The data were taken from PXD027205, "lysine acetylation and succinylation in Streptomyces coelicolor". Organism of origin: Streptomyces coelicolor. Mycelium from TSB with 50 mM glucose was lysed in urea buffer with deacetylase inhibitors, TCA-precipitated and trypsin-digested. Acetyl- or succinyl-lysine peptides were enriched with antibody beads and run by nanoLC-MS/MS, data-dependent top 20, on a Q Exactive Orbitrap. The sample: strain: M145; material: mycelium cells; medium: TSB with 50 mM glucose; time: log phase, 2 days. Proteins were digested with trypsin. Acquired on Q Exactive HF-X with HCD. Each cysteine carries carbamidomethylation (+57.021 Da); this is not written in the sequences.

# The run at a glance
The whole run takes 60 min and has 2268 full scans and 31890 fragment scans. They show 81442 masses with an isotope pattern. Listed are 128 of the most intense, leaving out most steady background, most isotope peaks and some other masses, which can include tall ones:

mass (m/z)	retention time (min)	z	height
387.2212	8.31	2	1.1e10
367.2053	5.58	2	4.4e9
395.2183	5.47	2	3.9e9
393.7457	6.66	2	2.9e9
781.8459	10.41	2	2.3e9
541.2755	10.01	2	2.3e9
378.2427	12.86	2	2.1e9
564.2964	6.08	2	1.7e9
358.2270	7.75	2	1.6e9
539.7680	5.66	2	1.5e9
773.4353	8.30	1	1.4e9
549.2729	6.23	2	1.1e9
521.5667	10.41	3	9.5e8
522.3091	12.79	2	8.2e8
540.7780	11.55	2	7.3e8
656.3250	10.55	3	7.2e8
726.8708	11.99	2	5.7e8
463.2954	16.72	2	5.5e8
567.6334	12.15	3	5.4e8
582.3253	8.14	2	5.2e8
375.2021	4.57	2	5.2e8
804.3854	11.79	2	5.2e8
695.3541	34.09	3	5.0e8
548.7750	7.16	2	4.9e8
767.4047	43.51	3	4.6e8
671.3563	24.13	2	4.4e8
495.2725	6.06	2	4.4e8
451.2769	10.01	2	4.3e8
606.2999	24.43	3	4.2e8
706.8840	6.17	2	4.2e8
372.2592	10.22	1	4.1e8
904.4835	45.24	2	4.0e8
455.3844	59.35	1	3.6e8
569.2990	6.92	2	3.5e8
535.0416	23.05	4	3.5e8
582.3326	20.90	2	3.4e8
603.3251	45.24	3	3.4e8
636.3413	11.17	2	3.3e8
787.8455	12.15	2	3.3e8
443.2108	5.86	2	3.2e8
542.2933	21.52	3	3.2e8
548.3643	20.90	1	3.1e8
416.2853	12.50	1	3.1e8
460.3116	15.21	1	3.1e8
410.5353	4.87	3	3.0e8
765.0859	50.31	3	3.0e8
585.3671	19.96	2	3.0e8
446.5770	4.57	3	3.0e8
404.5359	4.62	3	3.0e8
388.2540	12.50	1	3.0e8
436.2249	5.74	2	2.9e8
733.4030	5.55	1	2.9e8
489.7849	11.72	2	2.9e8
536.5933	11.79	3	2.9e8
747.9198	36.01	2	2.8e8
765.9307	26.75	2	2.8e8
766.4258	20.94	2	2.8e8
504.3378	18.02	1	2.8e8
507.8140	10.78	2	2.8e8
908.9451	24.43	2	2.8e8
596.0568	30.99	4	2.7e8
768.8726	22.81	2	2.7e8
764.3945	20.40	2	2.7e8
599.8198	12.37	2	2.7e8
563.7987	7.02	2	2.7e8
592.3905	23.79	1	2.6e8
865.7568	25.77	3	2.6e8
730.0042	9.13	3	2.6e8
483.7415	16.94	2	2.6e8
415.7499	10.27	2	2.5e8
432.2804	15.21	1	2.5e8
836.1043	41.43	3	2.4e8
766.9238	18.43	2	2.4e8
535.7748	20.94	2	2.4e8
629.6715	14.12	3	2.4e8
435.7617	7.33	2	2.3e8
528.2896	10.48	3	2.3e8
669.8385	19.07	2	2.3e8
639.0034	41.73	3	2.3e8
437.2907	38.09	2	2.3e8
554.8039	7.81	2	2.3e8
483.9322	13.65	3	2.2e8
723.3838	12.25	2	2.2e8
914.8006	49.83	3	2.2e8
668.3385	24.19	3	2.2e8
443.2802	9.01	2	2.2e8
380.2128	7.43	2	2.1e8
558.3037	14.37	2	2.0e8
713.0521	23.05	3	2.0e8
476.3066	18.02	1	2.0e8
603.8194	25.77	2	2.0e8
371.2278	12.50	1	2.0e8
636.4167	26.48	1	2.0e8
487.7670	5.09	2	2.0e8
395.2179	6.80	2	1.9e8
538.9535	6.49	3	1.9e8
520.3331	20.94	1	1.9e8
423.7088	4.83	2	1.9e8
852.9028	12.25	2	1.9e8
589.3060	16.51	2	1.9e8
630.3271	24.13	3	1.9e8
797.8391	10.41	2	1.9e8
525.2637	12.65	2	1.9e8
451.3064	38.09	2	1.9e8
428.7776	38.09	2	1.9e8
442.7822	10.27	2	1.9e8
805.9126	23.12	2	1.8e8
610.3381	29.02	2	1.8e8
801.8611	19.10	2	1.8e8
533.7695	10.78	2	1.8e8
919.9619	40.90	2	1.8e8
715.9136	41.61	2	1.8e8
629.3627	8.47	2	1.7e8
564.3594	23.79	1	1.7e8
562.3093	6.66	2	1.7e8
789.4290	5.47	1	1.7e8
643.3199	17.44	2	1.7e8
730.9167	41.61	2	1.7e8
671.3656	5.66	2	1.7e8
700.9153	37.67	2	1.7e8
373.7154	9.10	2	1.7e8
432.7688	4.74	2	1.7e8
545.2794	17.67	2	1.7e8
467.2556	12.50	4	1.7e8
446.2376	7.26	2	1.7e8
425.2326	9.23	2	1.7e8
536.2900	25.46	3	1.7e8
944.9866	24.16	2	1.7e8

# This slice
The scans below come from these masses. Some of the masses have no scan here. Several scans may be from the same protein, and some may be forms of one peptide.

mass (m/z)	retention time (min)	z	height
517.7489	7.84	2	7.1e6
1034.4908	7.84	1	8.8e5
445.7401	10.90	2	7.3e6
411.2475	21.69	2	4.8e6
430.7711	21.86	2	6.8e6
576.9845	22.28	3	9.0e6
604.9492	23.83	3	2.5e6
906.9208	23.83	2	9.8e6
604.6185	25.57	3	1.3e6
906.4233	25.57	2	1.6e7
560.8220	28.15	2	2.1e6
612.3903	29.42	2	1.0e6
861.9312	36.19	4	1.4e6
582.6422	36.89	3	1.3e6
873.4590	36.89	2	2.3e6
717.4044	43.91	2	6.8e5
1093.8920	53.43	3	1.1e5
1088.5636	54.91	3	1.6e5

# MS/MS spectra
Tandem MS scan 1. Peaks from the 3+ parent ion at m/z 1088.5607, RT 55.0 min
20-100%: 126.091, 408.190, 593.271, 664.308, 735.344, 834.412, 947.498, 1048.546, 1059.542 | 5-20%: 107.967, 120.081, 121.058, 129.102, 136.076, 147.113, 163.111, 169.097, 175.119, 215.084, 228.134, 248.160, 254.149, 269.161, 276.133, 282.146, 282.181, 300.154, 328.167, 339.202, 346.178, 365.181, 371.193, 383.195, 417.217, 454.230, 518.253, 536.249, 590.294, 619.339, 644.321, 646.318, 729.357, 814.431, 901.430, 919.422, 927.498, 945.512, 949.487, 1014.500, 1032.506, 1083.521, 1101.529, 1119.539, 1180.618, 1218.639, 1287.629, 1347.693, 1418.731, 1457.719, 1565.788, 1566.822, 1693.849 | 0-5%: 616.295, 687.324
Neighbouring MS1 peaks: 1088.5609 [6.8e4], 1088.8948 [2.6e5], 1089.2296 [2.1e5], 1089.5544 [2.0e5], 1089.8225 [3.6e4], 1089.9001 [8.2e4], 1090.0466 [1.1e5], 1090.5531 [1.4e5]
Rank 1: MTLASTGQELSPALGIGAFAEK(+42.01)TLVAAGQCTK, probability 0.99
Source protein: Oxidoreductase (SCO0741, Q9EWT0)
Labelled peaks:
735.34	y7
664.31	y6
593.27	y5
834.41	y8
1048.55	y10
126.09	immonium K(ac)-NH3
408.19	y3
947.50	y9
1347.69	y12
1218.64	y11
1418.73	y13
120.08	immonium F
1119.54	b11
1032.51	b10
1101.53	b11-H2O
328.17	b3-H2O
1014.50	b10-H2O
417.22	b4
169.10	int. PA
536.25	y4
147.11	y1
919.42	b9
339.20	int. PALG
346.18	b3
371.19	int. QEL
1565.79	y14
248.16	y2
282.18	int. PAL
1457.72	b15
228.13	int. GIG
1566.82	y31²⁺
129.10	y1-H2O
1287.63	b13
215.08	b2-H2O
300.15	int. EK(+42.01)
1693.85	y16
276.13	int. GAF
282.15	int. EK(+42.01)-H2O

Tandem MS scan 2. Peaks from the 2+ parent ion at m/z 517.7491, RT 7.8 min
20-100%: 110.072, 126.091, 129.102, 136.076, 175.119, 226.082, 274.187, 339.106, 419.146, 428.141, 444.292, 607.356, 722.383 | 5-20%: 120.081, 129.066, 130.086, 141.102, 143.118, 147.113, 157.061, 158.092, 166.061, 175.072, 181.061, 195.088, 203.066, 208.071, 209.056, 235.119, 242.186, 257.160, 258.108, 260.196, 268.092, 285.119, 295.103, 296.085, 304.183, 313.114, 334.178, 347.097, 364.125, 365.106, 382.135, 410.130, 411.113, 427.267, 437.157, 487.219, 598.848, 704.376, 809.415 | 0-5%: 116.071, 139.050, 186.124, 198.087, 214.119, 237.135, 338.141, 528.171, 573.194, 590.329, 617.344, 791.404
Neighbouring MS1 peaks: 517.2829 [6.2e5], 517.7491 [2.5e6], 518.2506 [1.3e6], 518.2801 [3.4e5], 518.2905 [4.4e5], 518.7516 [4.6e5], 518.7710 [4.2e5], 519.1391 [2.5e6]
Rank 1: (-17.03)-QNSDYK(+42.01)VR, probability 0.99
Source protein: Small ribosomal subunit protein uS4 (rpsD, Q9KXP5)
Labelled peaks:
444.29	y3
274.19	y2
175.12	y1
607.36	y4
126.09	immonium K(ac)-NH3
136.08	immonium Y
226.08	b2
722.38	y5
428.14	b4
313.11	b3
809.42	y6
410.13	b4-H2O
295.10	b3-H2O
203.07	int. SD
143.12	immonium K(ac)
334.18	int. YK(+42.01)
208.07	b2-H2O
285.12	a3
209.06	b2-NH3
175.07	int. SD-CO
411.11	b4-NH3
427.27	y3-NH3
304.18	y4²⁺
257.16	y2-NH3
158.09	y1-NH3
704.38	y5-H2O
296.09	b3-NH3
791.40	y6-H2O
198.09	a2
590.33	y4-NH3
573.19	b5-H2O

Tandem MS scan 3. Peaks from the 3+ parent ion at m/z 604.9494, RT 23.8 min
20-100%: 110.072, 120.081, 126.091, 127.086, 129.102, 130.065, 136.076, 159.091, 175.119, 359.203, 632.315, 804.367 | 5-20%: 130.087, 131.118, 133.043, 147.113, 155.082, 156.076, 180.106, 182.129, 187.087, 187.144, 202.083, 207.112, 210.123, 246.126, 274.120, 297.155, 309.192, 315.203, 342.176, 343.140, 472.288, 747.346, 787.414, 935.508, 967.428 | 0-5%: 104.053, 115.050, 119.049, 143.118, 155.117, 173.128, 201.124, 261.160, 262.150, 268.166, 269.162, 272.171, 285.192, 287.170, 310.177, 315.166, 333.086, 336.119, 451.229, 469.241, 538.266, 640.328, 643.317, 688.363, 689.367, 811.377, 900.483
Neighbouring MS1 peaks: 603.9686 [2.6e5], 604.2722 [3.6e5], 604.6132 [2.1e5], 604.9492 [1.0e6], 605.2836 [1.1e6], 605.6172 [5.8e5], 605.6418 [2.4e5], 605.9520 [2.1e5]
Rank 1: GGSLK(+42.01)SSWYGDCLPSR picked at isotope +1, probability 0.99
Source protein: Oxidoreductase (SCO0741, Q9EWT0)
Labelled peaks:
136.08	immonium Y
804.37	y7
359.20	y3
159.09	immonium W
632.32	y5
126.09	immonium K(ac)-NH3
175.12	y1
967.43	y8
472.29	y4
747.35	y6
274.12	int. SW
342.18	y3-NH3
133.04	immonium C(cam)
180.11	y3²⁺
202.08	b3
297.16	b4-H2O
287.17	a4
333.09	int. GDC
336.12	int. YGD
262.15	y2
143.12	immonium K(ac)
201.12	int. SL
115.05	b2
173.13	int. SL-CO
315.17	b4

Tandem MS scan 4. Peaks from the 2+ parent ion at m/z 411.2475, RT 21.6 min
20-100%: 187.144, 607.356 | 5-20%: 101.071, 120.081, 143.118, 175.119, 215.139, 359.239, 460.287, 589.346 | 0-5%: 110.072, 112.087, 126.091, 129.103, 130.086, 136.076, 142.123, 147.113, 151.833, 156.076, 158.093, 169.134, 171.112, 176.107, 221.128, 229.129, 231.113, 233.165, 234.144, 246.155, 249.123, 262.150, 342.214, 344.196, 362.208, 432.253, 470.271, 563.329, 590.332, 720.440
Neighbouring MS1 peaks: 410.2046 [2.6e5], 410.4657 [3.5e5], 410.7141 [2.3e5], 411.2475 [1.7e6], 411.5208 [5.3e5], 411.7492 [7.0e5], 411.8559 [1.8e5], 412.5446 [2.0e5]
Rank 1: TLFTIAR, probability 0.99
Source protein: Small ribosomal subunit protein uS4 (rpsD, Q9KXP5)
Labelled peaks:
187.14	a2
607.36	y5
460.29	y4
120.08	immonium F
215.14	b2
175.12	y1
359.24	y3
589.35	y5-H2O
229.13	y2-NH3
344.20	b3-H2O
590.33	y5-NH3
249.12	int. FT
720.44	y6
246.16	y2
221.13	int. FT-CO
342.21	y3-NH3
158.09	y1-NH3
112.09	immonium R-NH3
362.21	b3
231.11	int. FT-H2O

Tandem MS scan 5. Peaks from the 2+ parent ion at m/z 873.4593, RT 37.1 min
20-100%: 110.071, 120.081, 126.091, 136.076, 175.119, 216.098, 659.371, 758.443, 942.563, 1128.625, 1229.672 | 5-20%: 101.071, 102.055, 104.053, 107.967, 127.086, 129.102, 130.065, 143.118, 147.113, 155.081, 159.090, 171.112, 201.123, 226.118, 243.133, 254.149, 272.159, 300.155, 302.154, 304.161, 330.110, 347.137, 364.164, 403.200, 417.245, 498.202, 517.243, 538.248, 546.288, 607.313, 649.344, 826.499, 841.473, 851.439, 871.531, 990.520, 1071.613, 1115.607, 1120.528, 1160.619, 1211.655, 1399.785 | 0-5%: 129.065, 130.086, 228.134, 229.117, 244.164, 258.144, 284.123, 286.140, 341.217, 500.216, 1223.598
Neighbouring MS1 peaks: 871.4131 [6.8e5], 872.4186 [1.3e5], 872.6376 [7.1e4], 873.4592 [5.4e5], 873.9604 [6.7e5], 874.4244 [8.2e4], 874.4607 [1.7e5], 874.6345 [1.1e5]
Rank 1: TNMK(+42.01)TGEALVIELER, probability 0.99
Source protein: Small ribosomal subunit protein uS4 (rpsD, Q9KXP5)
Labelled peaks:
126.09	immonium K(ac)-NH3
1229.67	y11
216.10	b2
1128.63	y10
175.12	y1
942.56	y8
758.44	y6
659.37	y5
546.29	y4
871.53	y7
1399.79	y12
302.15	int. MK(+42.01)
417.25	y3
347.14	b3
143.12	immonium K(ac)
517.24	b4
104.05	immonium M
1071.61	y9
272.16	int. K(+42.01)T
304.16	y2
403.20	int. MK(+42.01)T
330.11	b3-NH3
102.06	immonium E
254.15	int. K(+42.01)T-H2O
243.13	int. IE
1211.66	y11-H2O
500.22	b4-NH3
244.16	int. K(+42.01)T-CO

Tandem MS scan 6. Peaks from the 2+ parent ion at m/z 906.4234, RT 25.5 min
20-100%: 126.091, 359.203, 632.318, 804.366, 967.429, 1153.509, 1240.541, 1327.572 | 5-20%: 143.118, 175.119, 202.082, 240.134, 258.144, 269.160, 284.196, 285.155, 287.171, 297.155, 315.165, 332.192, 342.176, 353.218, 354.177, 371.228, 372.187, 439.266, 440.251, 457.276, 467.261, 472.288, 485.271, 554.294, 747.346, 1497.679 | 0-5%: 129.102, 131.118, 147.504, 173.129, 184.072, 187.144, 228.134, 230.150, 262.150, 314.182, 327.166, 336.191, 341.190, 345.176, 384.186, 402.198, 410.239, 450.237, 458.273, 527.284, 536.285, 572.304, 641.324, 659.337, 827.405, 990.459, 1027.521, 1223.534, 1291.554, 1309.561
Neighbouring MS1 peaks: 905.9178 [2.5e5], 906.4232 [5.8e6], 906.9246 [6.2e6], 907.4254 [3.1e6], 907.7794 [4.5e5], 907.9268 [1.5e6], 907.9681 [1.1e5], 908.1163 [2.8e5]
Rank 1: GGSLK(+42.01)SSWYGDCLPSR, probability 0.99
Source protein: Oxidoreductase (SCO0741, Q9EWT0)
Labelled peaks:
126.09	immonium K(ac)-NH3
359.20	y3
1327.57	y11
804.37	y7
967.43	y8
632.32	y5
1240.54	y10
1153.51	y9
202.08	b3
297.16	b4-H2O
315.17	b4
1497.68	y12
287.17	a4
284.20	int. LK(+42.01)
467.26	b5-H2O
175.12	y1
472.29	y4
485.27	b5
258.14	int. K(+42.01)S
143.12	immonium K(ac)
353.22	int. SLK(+42.01)-H2O
342.18	y3-NH3
457.28	a5
747.35	y6
371.23	int. SLK(+42.01)
554.29	b6-H2O
240.13	int. K(+42.01)S-H2O
262.15	y2
184.07	b3-H2O
345.18	int. K(+42.01)SS
1309.56	y11-H2O
641.32	b7-H2O
572.30	b6
327.17	int. K(+42.01)SS-H2O
230.15	int. K(+42.01)S-CO
827.41	b8-H2O
659.34	b7
341.19	y3-H2O
990.46	b9-H2O

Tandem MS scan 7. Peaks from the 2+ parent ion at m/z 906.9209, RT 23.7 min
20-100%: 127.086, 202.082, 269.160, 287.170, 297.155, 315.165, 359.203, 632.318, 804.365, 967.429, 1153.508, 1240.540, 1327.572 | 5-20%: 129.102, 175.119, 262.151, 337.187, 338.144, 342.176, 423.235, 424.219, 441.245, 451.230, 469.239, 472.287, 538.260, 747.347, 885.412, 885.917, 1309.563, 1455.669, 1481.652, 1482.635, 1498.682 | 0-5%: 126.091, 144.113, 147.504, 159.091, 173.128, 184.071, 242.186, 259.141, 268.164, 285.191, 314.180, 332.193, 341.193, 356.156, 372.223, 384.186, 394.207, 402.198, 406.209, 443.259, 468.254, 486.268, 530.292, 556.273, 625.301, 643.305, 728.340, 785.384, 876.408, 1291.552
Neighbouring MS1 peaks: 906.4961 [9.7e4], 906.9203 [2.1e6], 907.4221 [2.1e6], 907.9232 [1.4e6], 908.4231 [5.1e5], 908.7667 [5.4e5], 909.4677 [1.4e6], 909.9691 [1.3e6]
Rank 1: GGSLK(+42.01)SSWYGDCLPSR picked at isotope +1, probability 0.99
Source protein: Oxidoreductase (SCO0741, Q9EWT0)
Labelled peaks:
1327.57	y11
359.20	y3
804.37	y7
967.43	y8
1240.54	y10
632.32	y5
1153.51	y9
202.08	b3
297.16	b4-H2O
287.17	a4
315.17	b4
472.29	y4
175.12	y1
342.18	y3-NH3
747.35	y6
1309.56	y11-H2O
262.15	y2
184.07	b3-H2O
159.09	immonium W
341.19	y3-H2O
126.09	immonium K(ac)-NH3

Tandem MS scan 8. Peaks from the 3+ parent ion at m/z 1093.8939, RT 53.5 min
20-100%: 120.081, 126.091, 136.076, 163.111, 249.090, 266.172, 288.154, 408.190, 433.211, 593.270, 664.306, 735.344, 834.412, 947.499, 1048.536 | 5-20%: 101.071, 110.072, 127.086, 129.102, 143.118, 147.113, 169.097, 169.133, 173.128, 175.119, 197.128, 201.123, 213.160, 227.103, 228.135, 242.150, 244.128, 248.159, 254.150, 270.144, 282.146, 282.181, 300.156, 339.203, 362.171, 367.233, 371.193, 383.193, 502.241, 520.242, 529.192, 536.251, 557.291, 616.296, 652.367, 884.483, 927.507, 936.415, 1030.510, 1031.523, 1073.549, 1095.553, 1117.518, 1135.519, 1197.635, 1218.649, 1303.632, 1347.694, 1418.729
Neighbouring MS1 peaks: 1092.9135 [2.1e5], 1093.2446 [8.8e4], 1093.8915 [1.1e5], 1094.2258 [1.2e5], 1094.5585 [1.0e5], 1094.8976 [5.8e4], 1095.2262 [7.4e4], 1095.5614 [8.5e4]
Compared with scan 1, the neutral mass is about 16.00 Da heavier. Shared peaks include scan 1's y6, y7, y8, y9, y10, y11, y12 and y13. Shifted by that mass: that scan's b3 to 362.17, b4 to 433.21, b11 to 1135.52.
Rank 1: M(+15.99)TLASTGQELSPALGIGAFAEK(+42.01)TLVAAGQCTK, probability 0.99
Source protein: Oxidoreductase (SCO0741, Q9EWT0)
Labelled peaks:
735.34	y7
593.27	y5
664.31	y6
834.41	y8
126.09	immonium K(ac)-NH3
1048.54	y10
408.19	y3
947.50	y9
120.08	immonium F
249.09	b2
433.21	b4
1117.52	b11-H2O
1135.52	b11
1218.65	y11
129.10	y1-H2O
147.11	y1
362.17	b3
1418.73	y13
169.10	int. PA
1347.69	y12
339.20	int. PALG
371.19	int. QEL
143.12	immonium K(ac)
173.13	int. LS-CO
536.25	y4
201.12	int. LS
557.29	b6-CH4SO
300.16	int. EK(+42.01)
101.07	immonium Q
228.14	int. GIG
248.16	y2
242.15	int. ALG
1031.52	y10-NH3
213.16	int. LV
282.18	int. PAL
520.24	b5
282.15	int. EK(+42.01)-H2O

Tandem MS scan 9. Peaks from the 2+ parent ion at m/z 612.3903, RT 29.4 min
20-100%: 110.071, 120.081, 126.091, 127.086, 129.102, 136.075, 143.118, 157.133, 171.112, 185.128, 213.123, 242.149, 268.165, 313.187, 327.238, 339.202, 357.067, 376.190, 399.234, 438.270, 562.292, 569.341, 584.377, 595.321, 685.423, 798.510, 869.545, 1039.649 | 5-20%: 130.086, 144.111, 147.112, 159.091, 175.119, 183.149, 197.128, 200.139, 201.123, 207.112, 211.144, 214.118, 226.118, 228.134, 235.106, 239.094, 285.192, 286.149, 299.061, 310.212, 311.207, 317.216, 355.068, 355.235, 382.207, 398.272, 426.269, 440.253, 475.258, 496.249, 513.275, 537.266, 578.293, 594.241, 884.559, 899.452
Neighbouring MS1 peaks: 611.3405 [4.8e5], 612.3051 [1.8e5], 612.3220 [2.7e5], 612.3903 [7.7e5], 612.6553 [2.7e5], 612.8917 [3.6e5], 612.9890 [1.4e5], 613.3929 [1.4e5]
Rank 1: ALGIALTPK(+42.01)AVK, probability 0.99
Source protein: Small ribosomal subunit protein uS4 (rpsD, Q9KXP5)
Labelled peaks:
242.15	b3
126.09	immonium K(ac)-NH3
157.13	a2
869.55	y8
584.38	y5
185.13	b2
143.12	immonium K(ac)
685.42	y6
798.51	y7
327.24	a4
129.10	y1-H2O
1039.65	y10
339.20	int. PK(+42.01)A
438.27	int. PK(+42.01)AV
147.11	y1
355.24	b4
426.27	b5
317.22	y3
130.09	y1-NH3
440.25	int. TPK(+42.01)A

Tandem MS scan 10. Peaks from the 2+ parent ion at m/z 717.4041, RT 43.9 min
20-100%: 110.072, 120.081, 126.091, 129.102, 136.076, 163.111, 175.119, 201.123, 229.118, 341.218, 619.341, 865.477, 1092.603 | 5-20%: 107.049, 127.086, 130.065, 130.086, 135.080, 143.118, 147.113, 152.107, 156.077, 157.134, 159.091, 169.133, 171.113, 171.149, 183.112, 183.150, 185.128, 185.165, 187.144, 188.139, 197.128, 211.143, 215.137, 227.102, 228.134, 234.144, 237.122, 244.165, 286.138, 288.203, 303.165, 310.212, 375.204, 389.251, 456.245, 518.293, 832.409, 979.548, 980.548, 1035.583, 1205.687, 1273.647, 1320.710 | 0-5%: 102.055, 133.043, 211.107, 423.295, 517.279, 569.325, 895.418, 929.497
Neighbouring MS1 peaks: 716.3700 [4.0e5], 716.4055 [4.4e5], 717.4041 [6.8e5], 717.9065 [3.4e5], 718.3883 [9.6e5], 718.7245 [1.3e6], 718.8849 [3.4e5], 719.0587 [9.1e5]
Rank 1: LDLGK(+42.01)FVTETIR, probability 0.99
Source protein: Oxidoreductase (SCO0741, Q9EWT0)
Labelled peaks:
865.48	y7
126.09	immonium K(ac)-NH3
1092.60	y9
619.34	y5
229.12	b2
341.22	int. LGK(+42.01)
175.12	y1
120.08	immonium F
201.12	a2
1035.58	y8
518.29	y4
389.25	y3
456.25	int. DLGK(+42.01)
143.12	immonium K(ac)
1205.69	y10
375.20	int. GK(+42.01)F
286.14	int. DLG
288.20	y2
1320.71	y11
211.11	b2-H2O
569.33	b5
102.06	immonium E

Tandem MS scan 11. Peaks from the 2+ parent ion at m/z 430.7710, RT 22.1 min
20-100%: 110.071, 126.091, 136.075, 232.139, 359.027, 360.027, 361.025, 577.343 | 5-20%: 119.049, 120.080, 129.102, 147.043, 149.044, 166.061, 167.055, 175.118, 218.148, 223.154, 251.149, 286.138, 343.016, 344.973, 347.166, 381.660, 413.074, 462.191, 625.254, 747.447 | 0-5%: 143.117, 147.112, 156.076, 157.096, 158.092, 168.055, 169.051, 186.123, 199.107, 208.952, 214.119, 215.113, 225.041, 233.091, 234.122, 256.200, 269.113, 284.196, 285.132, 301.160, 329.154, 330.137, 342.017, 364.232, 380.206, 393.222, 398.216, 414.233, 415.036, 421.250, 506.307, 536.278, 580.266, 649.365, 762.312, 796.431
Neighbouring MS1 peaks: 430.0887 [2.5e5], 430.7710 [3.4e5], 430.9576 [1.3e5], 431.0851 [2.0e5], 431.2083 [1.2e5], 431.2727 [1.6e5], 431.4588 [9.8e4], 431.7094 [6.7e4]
Rank 1: LK(+42.01)ALAFR, probability 0.80
Source protein: Small ribosomal subunit protein uS4 (rpsD, Q9KXP5), if the peptide is right
Labelled peaks:
126.09	immonium K(ac)-NH3
577.34	y5
175.12	y1
120.08	immonium F
747.45	y6
506.31	y4
284.20	b2
256.20	a2
158.09	y1-NH3
393.22	y3
143.12	immonium K(ac)

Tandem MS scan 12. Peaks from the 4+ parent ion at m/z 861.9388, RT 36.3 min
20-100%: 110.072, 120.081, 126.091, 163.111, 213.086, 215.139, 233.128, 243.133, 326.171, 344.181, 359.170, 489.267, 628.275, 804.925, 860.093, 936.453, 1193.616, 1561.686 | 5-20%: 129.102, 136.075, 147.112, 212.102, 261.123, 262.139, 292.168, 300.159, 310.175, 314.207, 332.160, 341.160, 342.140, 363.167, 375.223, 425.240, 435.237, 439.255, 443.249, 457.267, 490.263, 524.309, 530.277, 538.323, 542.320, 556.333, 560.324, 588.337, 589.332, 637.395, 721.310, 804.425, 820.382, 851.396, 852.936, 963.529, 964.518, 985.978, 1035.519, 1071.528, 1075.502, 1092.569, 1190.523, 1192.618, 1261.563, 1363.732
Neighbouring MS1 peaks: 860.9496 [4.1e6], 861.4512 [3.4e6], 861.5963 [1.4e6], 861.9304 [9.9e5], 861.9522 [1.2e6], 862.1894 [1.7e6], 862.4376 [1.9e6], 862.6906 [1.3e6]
Rank 1: IETIVVPDPGPGEAVVK(+42.01)IQACGVCHTDLHYK, probability 0.90
Source protein: Oxidoreductase (SCO0741, Q9EWT0)
Labelled peaks:
126.09	immonium K(ac)-NH3
860.09	y23³⁺
326.17	b3-H2O
344.18	b3
215.14	a2
936.45	y15²⁺
243.13	b2
110.07	immonium H
851.40	y14²⁺
985.98	y16²⁺
443.25	int. ETIV
136.08	immonium Y
147.11	y1
212.10	int. GPG
556.33	b5
314.21	int. TIV
129.10	y1-H2O
310.18	y2
538.32	b5-H2O
439.26	b4-H2O
637.40	b6-H2O
964.52	b9
1035.52	y17²⁺
457.27	b4
560.32	y4

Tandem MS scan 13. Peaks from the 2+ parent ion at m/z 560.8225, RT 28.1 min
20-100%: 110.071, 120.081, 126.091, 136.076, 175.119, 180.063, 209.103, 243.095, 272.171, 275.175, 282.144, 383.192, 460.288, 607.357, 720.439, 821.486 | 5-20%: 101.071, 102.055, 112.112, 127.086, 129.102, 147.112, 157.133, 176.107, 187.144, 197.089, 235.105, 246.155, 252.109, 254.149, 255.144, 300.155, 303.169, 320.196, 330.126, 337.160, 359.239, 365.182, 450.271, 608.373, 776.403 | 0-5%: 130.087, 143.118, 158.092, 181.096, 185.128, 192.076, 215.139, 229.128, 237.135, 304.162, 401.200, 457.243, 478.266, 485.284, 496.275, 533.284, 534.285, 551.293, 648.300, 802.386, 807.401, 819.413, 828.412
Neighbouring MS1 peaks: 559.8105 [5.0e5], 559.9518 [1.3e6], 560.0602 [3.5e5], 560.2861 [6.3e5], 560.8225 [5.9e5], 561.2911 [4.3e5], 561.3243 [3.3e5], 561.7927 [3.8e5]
Compared with scan 4, this peptide measures about 299.15 Da heavier. Recurring here: that scan's y1, y2, y3, y4, y5 and y6.
Rank 1: EK(+42.01)TLFTIAR, probability 0.99
Source protein: Small ribosomal subunit protein uS4 (rpsD, Q9KXP5)
Labelled peaks:
126.09	immonium K(ac)-NH3
821.49	y7
607.36	y5
282.14	b2-H2O
175.12	y1
383.19	b3-H2O
120.08	immonium F
720.44	y6
460.29	y4
300.16	b2
246.16	y2
102.06	a1
359.24	y3
143.12	immonium K(ac)
401.20	b3
229.13	y2-NH3
158.09	y1-NH3
496.28	b4-H2O

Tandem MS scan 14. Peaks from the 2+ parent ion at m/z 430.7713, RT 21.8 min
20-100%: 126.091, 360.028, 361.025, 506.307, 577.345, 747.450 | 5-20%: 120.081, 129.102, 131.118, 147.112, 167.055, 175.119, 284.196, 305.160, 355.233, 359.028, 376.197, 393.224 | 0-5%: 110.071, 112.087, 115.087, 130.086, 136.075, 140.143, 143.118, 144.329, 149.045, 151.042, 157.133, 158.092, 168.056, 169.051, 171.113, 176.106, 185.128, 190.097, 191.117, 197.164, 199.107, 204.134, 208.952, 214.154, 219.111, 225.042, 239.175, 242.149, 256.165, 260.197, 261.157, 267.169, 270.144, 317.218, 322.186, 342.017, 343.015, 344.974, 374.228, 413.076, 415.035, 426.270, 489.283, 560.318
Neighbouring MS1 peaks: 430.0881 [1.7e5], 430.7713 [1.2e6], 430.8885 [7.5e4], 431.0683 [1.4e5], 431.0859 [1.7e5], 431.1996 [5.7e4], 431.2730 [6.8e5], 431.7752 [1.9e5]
Rank 1: LK(+42.01)ALAFR, probability 0.99
Source protein: Small ribosomal subunit protein uS4 (rpsD, Q9KXP5)
Labelled peaks:
577.35	y5
126.09	immonium K(ac)-NH3
747.45	y6
506.31	y4
284.20	b2
175.12	y1
393.22	y3
355.23	b3
305.16	y2-NH3
376.20	y3-NH3
120.08	immonium F
374.23	y6²⁺
214.15	int. K(+42.01)A-CO
256.17	int. ALA
267.17	b2-NH3
242.15	int. K(+42.01)A
158.09	y1-NH3
322.19	y2
185.13	int. AL
143.12	immonium K(ac)
560.32	y5-NH3
219.11	int. AF
157.13	int. AL-CO
191.12	int. AF-CO
112.09	immonium R-NH3
489.28	y4-NH3
426.27	int. K(+42.01)ALA

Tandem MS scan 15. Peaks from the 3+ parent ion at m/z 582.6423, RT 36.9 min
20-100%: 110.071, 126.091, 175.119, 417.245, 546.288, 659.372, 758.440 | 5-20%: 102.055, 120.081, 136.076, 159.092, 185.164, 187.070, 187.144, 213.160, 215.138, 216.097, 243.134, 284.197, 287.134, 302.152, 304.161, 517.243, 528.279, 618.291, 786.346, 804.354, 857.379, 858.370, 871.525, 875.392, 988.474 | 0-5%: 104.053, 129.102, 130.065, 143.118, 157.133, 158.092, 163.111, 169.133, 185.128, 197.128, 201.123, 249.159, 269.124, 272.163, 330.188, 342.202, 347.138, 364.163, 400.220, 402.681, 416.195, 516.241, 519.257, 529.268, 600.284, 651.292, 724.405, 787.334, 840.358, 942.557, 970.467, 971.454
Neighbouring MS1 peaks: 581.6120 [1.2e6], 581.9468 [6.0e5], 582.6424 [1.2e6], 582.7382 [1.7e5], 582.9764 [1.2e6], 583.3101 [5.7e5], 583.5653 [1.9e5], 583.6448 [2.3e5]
The same neutral mass as scan 5, at another charge and at about the same time. Recurring here: scan 5's y1, y2, y3, y4, y5, y6, y7 and y8.
Rank 1: TNMK(+42.01)TGEALVIELER, probability 0.99
Source protein: Small ribosomal subunit protein uS4 (rpsD, Q9KXP5)
Labelled peaks:
659.37	y5
546.29	y4
758.44	y6
175.12	y1
126.09	immonium K(ac)-NH3
417.25	y3
875.39	b8
185.16	int. LV-CO
243.13	int. IE
517.24	b4
804.35	b7
871.53	y7
858.37	b8-NH3
215.14	int. IE-CO
213.16	int. LV
857.38	b8-H2O
216.10	b2
304.16	y2
102.06	immonium E
528.28	y4-H2O
988.47	b9
618.29	b5
302.15	int. MK(+42.01)
284.20	int. ALV
287.13	y2-NH3
187.07	int. GE
786.35	b7-H2O
143.12	immonium K(ac)
400.22	y3-NH3
787.33	b7-NH3
971.45	b9-NH3
158.09	y1-NH3
157.13	int. AL-CO
330.19	y5²⁺
600.28	b5-H2O
970.47	b9-H2O
104.05	immonium M
942.56	y8
185.13	int. AL
416.20	int. NMK(+42.01)
347.14	b3
272.16	int. K(+42.01)T
342.20	int. VIE
402.68	b7²⁺

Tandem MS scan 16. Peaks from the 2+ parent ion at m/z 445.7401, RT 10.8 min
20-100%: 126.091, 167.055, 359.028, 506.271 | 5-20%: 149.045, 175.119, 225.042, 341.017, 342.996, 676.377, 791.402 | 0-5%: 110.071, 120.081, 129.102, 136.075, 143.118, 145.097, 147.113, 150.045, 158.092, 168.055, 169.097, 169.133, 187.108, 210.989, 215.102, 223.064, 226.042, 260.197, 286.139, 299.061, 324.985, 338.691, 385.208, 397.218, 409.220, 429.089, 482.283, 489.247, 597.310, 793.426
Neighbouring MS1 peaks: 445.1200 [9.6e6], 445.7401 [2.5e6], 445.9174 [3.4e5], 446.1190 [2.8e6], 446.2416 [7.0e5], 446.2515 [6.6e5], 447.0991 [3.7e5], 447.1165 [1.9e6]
Rank 1: VDK(+42.01)PSFR, probability 0.99
Source protein: Small ribosomal subunit protein uS4 (rpsD, Q9KXP5)
Labelled peaks:
126.09	immonium K(ac)-NH3
506.27	y4
791.40	y6
676.38	y5
175.12	y1
143.12	immonium K(ac)
385.21	b3
120.08	immonium F
489.25	y4-NH3
338.69	y5²⁺
187.11	a2
409.22	y3
215.10	b2
158.09	y1-NH3

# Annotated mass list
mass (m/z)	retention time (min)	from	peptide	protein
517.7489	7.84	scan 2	(-17.03)-QNSDYK(+42.01)VR	rpsD
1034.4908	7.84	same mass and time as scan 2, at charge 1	(-17.03)-QNSDYK(+42.01)VR	rpsD
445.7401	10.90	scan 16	VDK(+42.01)PSFR	rpsD
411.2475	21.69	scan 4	TLFTIAR	rpsD
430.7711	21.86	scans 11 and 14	LK(+42.01)ALAFR	rpsD
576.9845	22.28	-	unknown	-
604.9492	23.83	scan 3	GGSLK(+42.01)SSWYGDCLPSR picked at isotope +1	Oxidoreductase (Q9EWT0)
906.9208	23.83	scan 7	GGSLK(+42.01)SSWYGDCLPSR picked at isotope +1	Oxidoreductase (Q9EWT0)
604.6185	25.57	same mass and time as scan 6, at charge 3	GGSLK(+42.01)SSWYGDCLPSR	Oxidoreductase (Q9EWT0)
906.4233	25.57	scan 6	GGSLK(+42.01)SSWYGDCLPSR	Oxidoreductase (Q9EWT0)
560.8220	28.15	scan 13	EK(+42.01)TLFTIAR	rpsD
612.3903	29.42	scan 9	ALGIALTPK(+42.01)AVK	rpsD
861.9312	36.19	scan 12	IETIVVPDPGPGEAVVK(+42.01)IQACGVCHTDLHYK	Oxidoreductase (Q9EWT0)
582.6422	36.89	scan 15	TNMK(+42.01)TGEALVIELER	rpsD
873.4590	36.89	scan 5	TNMK(+42.01)TGEALVIELER	rpsD
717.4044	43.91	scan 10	LDLGK(+42.01)FVTETIR	Oxidoreductase (Q9EWT0)
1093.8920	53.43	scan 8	M(+15.99)TLASTGQELSPALGIGAFAEK(+42.01)TLVAAGQCTK	Oxidoreductase (Q9EWT0)
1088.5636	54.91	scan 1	MTLASTGQELSPALGIGAFAEK(+42.01)TLVAAGQCTK	Oxidoreductase (Q9EWT0)

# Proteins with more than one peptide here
- Scans 1, 3, 6, 7, 8, 10 and 12: 4 peptides of Oxidoreductase (SCO0741, Q9EWT0). These scans cover residues 19-49, 117-148, 299-314 and 328-339 of its 362 residues.
- Scans 2, 4, 5, 9, 13, 14, 15 and 16: 7 peptides of Small ribosomal subunit protein uS4 (rpsD, Q9KXP5). These scans cover residues 14-25, 43-50, 78-92, 126-132, 147-155 and 173-179 of its 204 residues. Scan 11 may belong here too.